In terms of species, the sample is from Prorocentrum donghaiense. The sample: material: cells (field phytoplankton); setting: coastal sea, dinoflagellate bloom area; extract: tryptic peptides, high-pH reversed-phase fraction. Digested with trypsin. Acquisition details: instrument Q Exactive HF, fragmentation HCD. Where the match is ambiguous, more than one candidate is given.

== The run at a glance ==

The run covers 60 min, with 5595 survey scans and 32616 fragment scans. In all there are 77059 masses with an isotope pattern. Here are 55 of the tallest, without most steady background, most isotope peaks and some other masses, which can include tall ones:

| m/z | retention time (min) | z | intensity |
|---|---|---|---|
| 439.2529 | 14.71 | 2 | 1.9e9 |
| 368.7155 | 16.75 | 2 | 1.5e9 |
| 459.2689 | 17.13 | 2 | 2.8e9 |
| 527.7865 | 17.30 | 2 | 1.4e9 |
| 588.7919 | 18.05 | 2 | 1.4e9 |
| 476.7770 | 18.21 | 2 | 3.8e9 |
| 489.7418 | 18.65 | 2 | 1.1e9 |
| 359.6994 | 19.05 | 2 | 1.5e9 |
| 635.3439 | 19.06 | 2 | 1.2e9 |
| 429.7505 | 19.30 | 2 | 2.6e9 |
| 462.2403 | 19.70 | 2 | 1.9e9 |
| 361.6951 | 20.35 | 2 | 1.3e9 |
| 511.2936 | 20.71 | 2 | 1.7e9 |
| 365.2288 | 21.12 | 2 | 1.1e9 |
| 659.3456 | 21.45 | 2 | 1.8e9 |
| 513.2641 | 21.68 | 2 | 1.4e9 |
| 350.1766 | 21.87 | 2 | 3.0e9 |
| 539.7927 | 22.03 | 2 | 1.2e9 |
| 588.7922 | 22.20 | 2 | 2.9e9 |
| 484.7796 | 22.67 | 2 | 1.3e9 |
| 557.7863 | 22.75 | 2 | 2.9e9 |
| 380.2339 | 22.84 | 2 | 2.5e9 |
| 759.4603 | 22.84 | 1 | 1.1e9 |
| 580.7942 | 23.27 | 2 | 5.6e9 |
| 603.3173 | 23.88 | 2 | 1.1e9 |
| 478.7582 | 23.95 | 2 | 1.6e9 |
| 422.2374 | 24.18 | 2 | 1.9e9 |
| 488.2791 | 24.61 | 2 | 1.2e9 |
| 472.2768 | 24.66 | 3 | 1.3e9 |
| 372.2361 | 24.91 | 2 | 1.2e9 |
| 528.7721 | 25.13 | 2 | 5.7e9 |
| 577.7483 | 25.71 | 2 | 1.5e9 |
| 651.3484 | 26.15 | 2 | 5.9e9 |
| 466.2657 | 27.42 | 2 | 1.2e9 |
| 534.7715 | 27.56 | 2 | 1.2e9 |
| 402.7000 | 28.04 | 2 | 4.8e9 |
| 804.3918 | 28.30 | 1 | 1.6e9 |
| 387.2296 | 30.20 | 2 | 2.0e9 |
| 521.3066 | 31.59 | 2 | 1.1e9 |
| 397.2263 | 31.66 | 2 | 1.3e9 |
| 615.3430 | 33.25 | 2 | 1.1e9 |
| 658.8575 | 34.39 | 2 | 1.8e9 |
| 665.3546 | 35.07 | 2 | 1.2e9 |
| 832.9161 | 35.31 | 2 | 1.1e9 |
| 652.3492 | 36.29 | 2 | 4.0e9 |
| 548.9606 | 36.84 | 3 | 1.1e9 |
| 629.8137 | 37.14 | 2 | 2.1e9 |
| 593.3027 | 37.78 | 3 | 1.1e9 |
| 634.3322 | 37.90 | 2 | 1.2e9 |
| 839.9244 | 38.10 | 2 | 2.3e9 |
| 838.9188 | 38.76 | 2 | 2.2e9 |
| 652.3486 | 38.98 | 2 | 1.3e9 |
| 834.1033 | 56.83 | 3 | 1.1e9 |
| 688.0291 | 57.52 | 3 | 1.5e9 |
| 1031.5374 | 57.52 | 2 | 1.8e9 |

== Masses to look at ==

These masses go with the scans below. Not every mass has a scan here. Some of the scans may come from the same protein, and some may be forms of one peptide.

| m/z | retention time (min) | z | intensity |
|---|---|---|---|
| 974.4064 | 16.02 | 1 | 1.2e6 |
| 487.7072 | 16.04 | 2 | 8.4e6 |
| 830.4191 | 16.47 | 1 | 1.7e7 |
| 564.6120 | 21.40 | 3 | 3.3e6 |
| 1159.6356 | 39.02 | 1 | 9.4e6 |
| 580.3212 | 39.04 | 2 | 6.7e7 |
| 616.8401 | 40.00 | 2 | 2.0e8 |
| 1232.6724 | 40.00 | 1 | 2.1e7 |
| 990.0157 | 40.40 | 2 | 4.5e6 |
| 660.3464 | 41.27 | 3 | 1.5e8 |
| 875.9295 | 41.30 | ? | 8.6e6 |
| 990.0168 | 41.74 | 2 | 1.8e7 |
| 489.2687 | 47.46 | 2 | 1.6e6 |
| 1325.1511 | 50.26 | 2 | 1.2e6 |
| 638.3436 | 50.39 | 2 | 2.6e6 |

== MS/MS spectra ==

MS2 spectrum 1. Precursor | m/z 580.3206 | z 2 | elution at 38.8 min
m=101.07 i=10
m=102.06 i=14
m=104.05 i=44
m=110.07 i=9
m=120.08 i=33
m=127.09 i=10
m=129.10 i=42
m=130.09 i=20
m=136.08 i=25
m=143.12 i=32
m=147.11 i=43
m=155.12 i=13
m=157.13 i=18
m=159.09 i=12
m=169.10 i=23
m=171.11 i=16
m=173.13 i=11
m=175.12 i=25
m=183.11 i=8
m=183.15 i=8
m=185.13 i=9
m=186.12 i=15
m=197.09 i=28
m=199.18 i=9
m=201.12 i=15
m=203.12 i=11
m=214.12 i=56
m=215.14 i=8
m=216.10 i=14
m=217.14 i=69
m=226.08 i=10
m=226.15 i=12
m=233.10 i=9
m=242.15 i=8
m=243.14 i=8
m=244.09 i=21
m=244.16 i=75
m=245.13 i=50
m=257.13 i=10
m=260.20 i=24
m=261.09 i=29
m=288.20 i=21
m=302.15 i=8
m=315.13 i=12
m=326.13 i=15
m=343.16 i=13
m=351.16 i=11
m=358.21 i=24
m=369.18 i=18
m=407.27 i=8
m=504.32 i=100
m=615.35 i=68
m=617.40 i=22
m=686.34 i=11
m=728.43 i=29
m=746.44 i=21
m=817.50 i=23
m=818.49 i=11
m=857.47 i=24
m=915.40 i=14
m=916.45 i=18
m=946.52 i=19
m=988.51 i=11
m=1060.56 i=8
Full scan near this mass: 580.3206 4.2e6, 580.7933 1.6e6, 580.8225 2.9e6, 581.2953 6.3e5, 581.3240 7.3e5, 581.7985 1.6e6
Possible peptides: {"VNEAELPFLK": "99%"}
Peak assignments: 504.32: y4, 214.12: b2, 147.11: y1, 129.10: y1-H2O, 120.08: Imm-F, 728.43: y6-H2O, 197.09: b2-NH3, 260.20: y2, 358.21: int. LPF, 617.40: y5, 746.44: y6, 130.09: y1-NH3, 946.52: y8, 186.12: a2, 326.13: b3-NH3, 102.06: Imm-E, 343.16: b3, 315.13: int. NEA, 1060.56: y9, 407.27: y3

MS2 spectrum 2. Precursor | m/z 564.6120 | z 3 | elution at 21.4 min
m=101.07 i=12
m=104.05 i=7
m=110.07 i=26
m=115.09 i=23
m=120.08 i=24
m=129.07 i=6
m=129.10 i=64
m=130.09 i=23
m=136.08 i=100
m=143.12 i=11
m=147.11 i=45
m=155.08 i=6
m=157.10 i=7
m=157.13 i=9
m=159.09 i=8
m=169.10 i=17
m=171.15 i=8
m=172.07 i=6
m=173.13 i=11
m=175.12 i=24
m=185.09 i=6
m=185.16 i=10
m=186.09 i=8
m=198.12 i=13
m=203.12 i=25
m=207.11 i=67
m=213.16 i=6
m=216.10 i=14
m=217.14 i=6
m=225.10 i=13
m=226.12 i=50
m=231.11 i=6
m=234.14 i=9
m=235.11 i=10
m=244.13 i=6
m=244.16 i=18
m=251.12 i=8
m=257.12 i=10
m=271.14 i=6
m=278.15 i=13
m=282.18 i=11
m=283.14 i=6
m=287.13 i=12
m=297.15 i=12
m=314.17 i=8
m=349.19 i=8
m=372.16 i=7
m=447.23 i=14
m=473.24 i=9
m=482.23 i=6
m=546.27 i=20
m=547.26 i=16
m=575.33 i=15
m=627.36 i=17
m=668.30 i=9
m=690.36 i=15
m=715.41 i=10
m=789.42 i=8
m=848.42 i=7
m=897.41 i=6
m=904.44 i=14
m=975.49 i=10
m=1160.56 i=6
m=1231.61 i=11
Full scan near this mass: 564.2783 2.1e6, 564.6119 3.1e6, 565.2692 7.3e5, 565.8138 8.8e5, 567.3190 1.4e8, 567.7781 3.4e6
Possible peptides: {"AYPQAGQADVDKGGWK isolated at M+1": "99%"}
Peak assignments: 136.08: Imm-Y, 207.11: a2, 129.10: y1-H2O, 147.11: y1, 130.09: y1-NH3, 575.33: y5, 690.36: y6, 447.23: y4, 904.44: y8, 297.15: int. PQA, 101.07: Imm-Q, 1231.61: y12, 975.49: y9, 235.11: b2, 257.12: int. QAG, 789.42: y7, 159.09: Imm-W, 482.23: int. PQAGQ, 1160.56: y11

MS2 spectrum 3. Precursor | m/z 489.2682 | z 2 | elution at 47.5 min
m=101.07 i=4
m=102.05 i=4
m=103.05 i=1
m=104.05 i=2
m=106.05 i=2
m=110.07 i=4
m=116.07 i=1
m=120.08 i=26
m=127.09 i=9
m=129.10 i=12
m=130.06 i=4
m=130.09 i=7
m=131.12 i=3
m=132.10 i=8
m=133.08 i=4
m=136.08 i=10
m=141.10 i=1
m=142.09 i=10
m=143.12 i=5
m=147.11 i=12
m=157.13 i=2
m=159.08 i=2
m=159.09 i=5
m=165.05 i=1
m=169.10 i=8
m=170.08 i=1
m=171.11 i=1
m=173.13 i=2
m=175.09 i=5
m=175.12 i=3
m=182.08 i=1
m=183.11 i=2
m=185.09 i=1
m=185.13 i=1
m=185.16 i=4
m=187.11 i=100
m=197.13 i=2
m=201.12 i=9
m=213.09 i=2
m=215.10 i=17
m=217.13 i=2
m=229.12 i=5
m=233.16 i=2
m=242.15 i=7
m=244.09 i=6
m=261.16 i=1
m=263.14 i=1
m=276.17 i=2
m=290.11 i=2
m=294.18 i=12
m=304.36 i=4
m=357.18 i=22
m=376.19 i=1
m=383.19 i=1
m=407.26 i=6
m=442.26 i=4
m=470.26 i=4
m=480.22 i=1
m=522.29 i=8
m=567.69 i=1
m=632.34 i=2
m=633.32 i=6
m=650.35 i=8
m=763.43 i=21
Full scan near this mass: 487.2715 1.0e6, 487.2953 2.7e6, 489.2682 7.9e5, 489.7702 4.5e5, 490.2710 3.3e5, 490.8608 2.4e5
Possible peptides: {"DVLQDIFK": "99%"}
Peak assignments: 187.11: a2, 120.08: Imm-F, 357.18: int. LQD, 763.43: y6, 215.10: b2, 147.11: y1, 294.18: y2, 129.10: y1-H2O, 201.12: int. DI-CO, 650.35: y5, 522.29: y4, 130.09: y1-NH3, 242.15: int. LQ, 633.32: y5-NH3, 407.26: y3, 244.09: int. QD, 229.12: int. DI, 470.26: int. LQDI, 101.07: Imm-Q, 632.34: y5-H2O, 276.17: y2-H2O, 233.16: int. IF-CO, 261.16: int. IF, 376.19: int. DIF

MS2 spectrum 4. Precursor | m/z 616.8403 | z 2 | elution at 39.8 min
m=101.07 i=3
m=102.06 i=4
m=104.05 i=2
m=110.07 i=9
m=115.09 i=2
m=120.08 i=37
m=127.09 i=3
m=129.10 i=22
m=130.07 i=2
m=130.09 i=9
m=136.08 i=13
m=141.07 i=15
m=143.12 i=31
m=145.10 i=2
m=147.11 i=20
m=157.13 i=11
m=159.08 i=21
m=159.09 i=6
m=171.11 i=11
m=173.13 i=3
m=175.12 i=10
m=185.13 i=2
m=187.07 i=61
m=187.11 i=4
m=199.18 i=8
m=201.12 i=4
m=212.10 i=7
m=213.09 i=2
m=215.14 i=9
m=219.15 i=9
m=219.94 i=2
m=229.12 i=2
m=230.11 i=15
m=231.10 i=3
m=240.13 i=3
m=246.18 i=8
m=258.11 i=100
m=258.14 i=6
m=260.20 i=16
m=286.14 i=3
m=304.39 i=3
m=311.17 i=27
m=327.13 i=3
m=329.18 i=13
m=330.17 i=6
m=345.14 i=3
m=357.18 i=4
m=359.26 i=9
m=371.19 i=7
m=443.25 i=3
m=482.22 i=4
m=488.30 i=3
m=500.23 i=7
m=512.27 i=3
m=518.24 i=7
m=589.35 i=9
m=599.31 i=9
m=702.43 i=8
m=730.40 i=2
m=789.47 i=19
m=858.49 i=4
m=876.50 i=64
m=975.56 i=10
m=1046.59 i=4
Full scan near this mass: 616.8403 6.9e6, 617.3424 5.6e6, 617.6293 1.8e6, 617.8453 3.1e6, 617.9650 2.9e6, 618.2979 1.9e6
Possible peptides: {"ADAVSSLTEVLK": "99%"}
Peak assignments: 258.11: b3, 876.50: y8, 187.07: b2, 143.12: int. AV-CO, 129.10: y1-H2O, 159.08: a2, 147.11: y1, 789.47: y7, 260.20: y2, 230.11: a3, 329.18: a4, 171.11: int. AV, 975.56: y9, 589.35: y5, 130.09: y1-NH3, 215.14: int. LT, 359.26: y3, 702.43: y6, 330.17: int. TEV, 357.18: b4, 201.12: int. SL, 102.06: Imm-E, 187.11: int. VS, 1046.59: y10, 858.49: y8-H2O, 231.10: int. TE, 488.30: y4, 286.14: int. DAV, 443.25: int. LTEV, 173.13: int. SL-CO, 213.09: int. TE-H2O, 229.12: int. EV

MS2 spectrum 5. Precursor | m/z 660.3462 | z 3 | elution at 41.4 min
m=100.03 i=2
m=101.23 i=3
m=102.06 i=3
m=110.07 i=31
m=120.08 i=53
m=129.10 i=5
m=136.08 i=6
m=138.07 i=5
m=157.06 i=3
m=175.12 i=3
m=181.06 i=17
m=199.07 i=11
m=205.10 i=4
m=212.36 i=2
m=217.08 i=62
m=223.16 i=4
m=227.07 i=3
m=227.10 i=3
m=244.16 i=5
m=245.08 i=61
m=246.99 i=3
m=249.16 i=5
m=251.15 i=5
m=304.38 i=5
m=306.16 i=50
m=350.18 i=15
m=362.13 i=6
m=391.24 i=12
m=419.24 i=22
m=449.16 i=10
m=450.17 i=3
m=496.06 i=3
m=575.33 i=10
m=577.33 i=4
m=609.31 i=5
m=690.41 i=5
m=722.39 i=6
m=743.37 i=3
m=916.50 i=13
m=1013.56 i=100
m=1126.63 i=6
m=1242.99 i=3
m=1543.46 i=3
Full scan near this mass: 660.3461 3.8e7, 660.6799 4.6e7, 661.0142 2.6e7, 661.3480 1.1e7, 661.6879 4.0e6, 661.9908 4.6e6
Possible peptides: {"DEFGVPAHIPPELSTTIR": "90%"}
Peak assignments: 1013.56: y9, 217.08: a2, 245.08: b2, 120.08: Imm-F, 306.16: int. PAH, 110.07: Imm-H, 419.24: int. PAHI, 916.50: y8, 449.16: b4, 1126.63: y10, 251.15: int. HI, 690.41: y6, 223.16: int. HI-CO, 577.33: y5, 205.10: int. FG, 102.06: Imm-E, 175.12: y1, 227.10: int. PE, 227.07: b2-H2O

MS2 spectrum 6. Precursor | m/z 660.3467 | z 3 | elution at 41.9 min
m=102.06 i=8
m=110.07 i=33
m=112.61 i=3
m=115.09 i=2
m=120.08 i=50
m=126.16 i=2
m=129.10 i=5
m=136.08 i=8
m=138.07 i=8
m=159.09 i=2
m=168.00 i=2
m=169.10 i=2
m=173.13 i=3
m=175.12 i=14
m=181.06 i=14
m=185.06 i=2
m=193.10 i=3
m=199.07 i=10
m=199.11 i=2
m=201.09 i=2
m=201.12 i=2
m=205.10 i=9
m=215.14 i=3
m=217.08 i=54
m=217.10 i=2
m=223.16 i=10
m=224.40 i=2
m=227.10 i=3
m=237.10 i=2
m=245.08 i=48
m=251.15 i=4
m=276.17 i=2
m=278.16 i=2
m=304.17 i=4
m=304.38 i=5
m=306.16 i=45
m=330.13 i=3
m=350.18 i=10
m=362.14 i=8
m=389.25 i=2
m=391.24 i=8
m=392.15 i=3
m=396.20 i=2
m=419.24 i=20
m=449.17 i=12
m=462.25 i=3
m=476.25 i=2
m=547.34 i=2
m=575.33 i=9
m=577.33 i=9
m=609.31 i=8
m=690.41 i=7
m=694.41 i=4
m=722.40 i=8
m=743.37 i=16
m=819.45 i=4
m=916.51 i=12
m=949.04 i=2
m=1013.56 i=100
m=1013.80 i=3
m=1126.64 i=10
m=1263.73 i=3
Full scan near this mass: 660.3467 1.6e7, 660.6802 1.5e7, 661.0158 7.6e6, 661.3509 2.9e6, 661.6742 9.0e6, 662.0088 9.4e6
The same precursor as scan 5. Recurring here: that scan's b2, b4, y1, y5, y6, y8, y9 and y10.
Possible peptides: {"DEFGVPAHIPPELSTTIR": "99%"}
Peak assignments: 1013.56: y9, 217.08: a2, 120.08: Imm-F, 245.08: b2, 306.16: int. PAH, 110.07: Imm-H, 419.24: int. PAHI, 175.12: y1, 916.51: y8, 449.17: b4, 223.16: int. HI-CO, 1126.64: y10, 205.10: int. FG, 577.33: y5, 102.06: Imm-E, 690.41: y6, 304.17: int. FGV, 251.15: int. HI, 819.45: y7, 215.14: int. TI, 392.15: b3, 227.10: int. PE, 173.13: int. LS-CO, 201.12: int. LS, 199.11: int. PE-CO, 389.25: y3, 169.10: int. PA

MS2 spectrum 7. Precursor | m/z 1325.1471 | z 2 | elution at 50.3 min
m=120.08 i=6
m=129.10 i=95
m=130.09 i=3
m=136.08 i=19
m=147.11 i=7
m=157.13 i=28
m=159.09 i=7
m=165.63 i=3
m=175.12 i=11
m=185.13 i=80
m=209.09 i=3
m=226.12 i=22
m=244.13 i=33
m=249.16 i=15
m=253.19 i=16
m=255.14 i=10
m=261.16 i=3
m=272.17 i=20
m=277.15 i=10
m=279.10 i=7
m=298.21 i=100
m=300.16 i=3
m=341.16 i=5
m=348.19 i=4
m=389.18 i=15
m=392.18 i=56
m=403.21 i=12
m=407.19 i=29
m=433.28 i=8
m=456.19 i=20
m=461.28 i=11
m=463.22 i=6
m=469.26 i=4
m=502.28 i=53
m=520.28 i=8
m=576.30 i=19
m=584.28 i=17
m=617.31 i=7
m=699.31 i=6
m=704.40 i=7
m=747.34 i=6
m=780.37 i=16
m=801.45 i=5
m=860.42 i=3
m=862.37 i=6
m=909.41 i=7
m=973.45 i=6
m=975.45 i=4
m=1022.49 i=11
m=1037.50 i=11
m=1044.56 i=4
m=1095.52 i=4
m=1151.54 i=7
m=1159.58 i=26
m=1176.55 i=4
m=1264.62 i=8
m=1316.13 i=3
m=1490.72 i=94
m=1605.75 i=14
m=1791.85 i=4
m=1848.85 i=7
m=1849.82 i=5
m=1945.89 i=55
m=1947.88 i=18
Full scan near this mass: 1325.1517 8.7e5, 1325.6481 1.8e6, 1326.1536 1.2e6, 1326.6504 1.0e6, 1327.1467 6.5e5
Possible peptides: {"AIIYDKPGWDPELELEYDVMPR": "99%"}
Peak assignments: 298.21: b3, 1490.72: y12, 185.13: b2, 392.18: int. IYD, 1945.89: y16, 502.28: y4, 244.13: int. DK, 407.19: int. YDK, 157.13: a2, 1159.58: b10, 456.19: int. PGWD, 272.17: y2, 576.30: b5, 136.08: Imm-Y, 780.37: y6, 249.16: int. IY-CO, 1605.75: y13, 403.21: y3, 461.28: b4, 1037.50: y17(2+), 1022.49: y8, 175.12: y1, 277.15: int. IY, 255.14: y2-NH3, 433.28: a4, 1264.62: y10, 520.28: int. IYDK, 1848.85: y15, 704.40: b6, 1151.54: y9, 617.31: y5, 909.41: y7, 159.09: Imm-W, 279.10: int. YD, 973.45: y16(2+), 341.16: int. PGW, 801.45: b7, 469.26: int. KPGW, 1176.55: y19(2+)

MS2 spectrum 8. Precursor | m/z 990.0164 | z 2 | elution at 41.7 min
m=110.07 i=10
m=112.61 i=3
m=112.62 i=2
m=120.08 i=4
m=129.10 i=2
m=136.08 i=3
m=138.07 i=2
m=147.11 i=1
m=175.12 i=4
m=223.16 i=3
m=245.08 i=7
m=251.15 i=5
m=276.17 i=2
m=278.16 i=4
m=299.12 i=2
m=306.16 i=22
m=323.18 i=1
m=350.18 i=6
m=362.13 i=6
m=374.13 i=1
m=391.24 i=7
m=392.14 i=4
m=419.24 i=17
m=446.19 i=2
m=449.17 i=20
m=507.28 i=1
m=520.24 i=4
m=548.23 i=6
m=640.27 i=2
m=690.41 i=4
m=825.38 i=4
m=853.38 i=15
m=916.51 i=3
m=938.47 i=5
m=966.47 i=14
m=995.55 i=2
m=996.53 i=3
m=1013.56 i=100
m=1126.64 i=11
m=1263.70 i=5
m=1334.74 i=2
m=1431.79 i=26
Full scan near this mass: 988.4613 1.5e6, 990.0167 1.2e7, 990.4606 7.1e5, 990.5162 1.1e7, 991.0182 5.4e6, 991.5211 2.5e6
Same neutral mass as scan 6, in a different charge state and at about the same time. The peaks in common include that scan's b2, b3, b4, y1, y6, y8, y9 and y10.
Possible peptides: {"DEFGVPAHIPPELSTTIR": "99%"}
Peak assignments: 1013.56: y9, 1431.79: y13, 306.16: int. PAH, 449.17: b4, 419.24: int. PAHI, 853.38: b8, 966.47: b9, 1126.64: y10, 110.07: Imm-H, 245.08: b2, 548.23: b5, 1263.70: y11, 938.47: a9, 251.15: int. HI, 175.12: y1, 392.14: b3, 690.41: y6, 120.08: Imm-F, 520.24: a5, 996.53: y9-NH3, 916.51: y8, 223.16: int. HI-CO, 1334.74: y12, 995.55: y9-H2O, 507.28: y9(2+), 374.13: b3-H2O

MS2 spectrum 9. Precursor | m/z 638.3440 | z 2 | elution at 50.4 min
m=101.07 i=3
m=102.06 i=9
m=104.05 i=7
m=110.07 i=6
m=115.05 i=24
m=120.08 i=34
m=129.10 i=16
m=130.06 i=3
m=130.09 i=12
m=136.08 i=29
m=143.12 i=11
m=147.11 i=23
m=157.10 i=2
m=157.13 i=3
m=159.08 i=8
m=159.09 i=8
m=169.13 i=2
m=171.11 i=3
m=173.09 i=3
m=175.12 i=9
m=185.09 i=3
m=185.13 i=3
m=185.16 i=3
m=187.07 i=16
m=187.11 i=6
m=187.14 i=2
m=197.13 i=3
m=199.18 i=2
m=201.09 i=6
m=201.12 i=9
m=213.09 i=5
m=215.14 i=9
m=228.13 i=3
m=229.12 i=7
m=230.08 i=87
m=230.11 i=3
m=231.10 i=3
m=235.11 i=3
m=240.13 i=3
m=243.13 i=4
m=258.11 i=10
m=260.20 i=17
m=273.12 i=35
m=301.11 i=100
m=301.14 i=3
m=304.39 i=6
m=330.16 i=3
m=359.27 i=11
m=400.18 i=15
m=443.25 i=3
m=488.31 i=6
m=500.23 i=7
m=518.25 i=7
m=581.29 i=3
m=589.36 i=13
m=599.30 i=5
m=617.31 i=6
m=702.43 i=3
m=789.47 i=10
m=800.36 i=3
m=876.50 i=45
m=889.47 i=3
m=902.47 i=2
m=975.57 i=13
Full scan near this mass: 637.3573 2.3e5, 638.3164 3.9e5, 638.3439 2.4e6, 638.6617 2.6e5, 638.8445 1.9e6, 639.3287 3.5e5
Compared with scan 4, the neutral mass is about 43.01 Da heavier. Shared peaks include that scan's y2, y3, y4, y5, y6, y7, y8 and y9. Shifted by that mass: scan 4's b2 to 230.08, b3 to 301.11, b4 to 400.18.
Possible peptides: {"(+43.01)-ADAVSSLTEVLK": "90%"}
Peak assignments: 301.11: b3, 230.08: b2, 876.50: y8, 273.12: a3, 115.05: b1, 147.11: y1, 260.20: y2, 129.10: y1-H2O, 187.07: int. DA, 400.18: b4, 589.36: y5, 975.57: y9, 130.09: y1-NH3, 359.27: y3, 143.12: int. AV-CO, 789.47: y7, 201.12: int. SL, 102.06: Imm-E, 215.14: int. LT, 159.08: int. DA-CO, 229.12: int. EV, 488.31: y4, 187.11: int. VS, 213.09: int. TE-H2O, 171.11: int. AV, 197.13: int. LT-H2O, 330.16: int. TEV, 231.10: int. TE, 702.43: y6, 443.25: int. LTEV, 187.14: int. LT-CO

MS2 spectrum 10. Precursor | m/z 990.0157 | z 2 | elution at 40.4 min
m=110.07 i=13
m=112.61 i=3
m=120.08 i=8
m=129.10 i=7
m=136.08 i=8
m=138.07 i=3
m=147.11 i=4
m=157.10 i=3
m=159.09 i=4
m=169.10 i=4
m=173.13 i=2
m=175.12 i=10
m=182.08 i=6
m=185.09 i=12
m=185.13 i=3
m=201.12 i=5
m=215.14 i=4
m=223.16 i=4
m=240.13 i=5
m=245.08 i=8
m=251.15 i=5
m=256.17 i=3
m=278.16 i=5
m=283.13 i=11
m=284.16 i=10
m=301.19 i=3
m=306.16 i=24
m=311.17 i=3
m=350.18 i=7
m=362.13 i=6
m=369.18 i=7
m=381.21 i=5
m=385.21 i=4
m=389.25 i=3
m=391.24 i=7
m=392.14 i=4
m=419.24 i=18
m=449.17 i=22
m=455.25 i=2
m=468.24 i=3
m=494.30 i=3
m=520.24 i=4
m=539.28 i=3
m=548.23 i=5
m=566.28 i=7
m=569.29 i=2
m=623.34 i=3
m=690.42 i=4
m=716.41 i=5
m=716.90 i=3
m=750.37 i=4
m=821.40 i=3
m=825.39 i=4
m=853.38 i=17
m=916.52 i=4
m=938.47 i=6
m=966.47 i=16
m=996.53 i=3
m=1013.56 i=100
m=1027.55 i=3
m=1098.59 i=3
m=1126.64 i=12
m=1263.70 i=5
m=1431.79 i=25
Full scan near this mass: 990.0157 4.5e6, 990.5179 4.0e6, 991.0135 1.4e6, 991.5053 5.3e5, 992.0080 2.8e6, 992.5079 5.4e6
The same neutral mass as scan 5, at another charge. Recurring here: scan 5's b2, b4, y1, y6, y8, y9 and y10.
Possible peptides: {"DEFGVPAHIPPELSTTIR": "99%"}
Peak assignments: 1013.56: y9, 1431.79: y13, 306.16: int. PAH, 449.17: b4, 419.24: int. PAHI, 853.38: b8, 966.47: b9, 110.07: Imm-H, 1126.64: y10, 175.12: y1, 120.08: Imm-F, 245.08: b2, 129.10: int. GV-CO, 938.47: a9, 548.23: b5, 201.12: int. LS, 251.15: int. HI, 1263.70: y11, 520.24: a5, 169.10: int. PA, 392.14: b3, 690.42: y6, 916.52: y8, 223.16: int. HI-CO, 215.14: int. TI, 825.39: a8, 157.10: int. GV, 389.25: y3, 996.53: y9-NH3, 173.13: int. LS-CO

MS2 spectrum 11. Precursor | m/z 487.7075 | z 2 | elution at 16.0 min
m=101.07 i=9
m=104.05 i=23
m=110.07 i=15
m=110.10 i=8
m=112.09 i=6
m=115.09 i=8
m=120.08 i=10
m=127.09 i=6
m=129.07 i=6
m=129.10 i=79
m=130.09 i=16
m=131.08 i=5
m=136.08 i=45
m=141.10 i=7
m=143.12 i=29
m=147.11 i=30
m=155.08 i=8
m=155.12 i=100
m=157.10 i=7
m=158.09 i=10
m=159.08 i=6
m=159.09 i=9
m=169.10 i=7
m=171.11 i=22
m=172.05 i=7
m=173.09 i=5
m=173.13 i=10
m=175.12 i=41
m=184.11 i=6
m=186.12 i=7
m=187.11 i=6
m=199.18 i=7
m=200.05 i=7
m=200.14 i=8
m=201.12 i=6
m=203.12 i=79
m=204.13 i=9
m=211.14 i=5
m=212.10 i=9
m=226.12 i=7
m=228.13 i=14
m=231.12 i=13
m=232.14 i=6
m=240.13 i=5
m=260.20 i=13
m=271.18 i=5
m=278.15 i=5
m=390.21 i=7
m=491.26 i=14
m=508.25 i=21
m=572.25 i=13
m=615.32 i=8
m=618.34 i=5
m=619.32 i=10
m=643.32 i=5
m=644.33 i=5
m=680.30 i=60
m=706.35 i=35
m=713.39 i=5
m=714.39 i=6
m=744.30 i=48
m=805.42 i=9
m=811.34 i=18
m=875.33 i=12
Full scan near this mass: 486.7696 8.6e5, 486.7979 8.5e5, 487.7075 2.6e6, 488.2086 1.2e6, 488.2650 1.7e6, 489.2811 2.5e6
Possible peptides: {"VMGDYM(+15.99)SR": "98%"}
Peak assignments: 203.12: a2, 680.30: y6-CH4SO, 744.30: y6, 136.08: Imm-Y, 175.12: y1, 104.05: Imm-M, 508.25: y4-CH4SO, 811.34: y7-CH4SO, 231.12: b2, 572.25: y4, 875.33: y7, 158.09: y1-NH3, 112.09: Imm-R-NH3

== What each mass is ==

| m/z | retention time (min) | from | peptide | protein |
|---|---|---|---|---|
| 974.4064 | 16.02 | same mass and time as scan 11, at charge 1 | VMGDYM(+15.99)SR | Uncharacterized protein (A0ABN9X5G5) |
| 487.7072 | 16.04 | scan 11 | VMGDYM(+15.99)SR | Uncharacterized protein (A0ABN9X5G5) |
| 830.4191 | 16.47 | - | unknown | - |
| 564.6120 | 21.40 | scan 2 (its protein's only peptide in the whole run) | AYPQAGQADVDKGGWK isolated at M+1 | DUF1499 domain-containing protein (A0ABN9PBQ2) (rests on one peptide) |
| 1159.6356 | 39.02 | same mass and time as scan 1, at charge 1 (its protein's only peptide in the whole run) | VNEAELPFLK | Uncharacterized protein (A0ABN9R2W2) (rests on one peptide) |
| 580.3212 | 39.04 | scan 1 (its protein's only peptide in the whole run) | VNEAELPFLK | Uncharacterized protein (A0ABN9R2W2) (rests on one peptide) |
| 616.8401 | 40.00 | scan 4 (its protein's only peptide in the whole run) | ADAVSSLTEVLK | DUF1499 domain-containing protein (A0ABN9PBQ2) (rests on one peptide) |
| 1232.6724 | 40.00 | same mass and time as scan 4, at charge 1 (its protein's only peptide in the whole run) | ADAVSSLTEVLK | DUF1499 domain-containing protein (A0ABN9PBQ2) (rests on one peptide) |
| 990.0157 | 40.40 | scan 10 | DEFGVPAHIPPELSTTIR | Uncharacterized protein (A0ABN9X5G5) |
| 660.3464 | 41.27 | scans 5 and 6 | DEFGVPAHIPPELSTTIR | Uncharacterized protein (A0ABN9X5G5) |
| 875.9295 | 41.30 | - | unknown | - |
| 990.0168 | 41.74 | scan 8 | DEFGVPAHIPPELSTTIR | Uncharacterized protein (A0ABN9X5G5) |
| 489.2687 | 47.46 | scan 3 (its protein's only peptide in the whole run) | DVLQDIFK | Uncharacterized protein (A0ABN9VRD3) (rests on one peptide) |
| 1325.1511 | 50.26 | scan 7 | AIIYDKPGWDPELELEYDVMPR | Uncharacterized protein (A0ABN9X5G5) |
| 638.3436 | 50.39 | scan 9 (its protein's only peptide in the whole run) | (+43.01)-ADAVSSLTEVLK | DUF1499 domain-containing protein (A0ABN9PBQ2) (rests on one peptide) |

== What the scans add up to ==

- Scans 2, 4 and 9: 2 peptides of DUF1499 domain-containing protein (PCOR1329_LOCUS493, A0ABN9PBQ2, Prorocentrum cordatum). These scans cover residues 113-140 of its 225 residues.
- Scans 5, 6, 7, 8, 10 and 11: 3 peptides of Uncharacterized protein (PCOR1329_LOCUS73624, A0ABN9X5G5, Prorocentrum cordatum). These scans cover residues 81-120 and 993-1000 of its 1081 residues.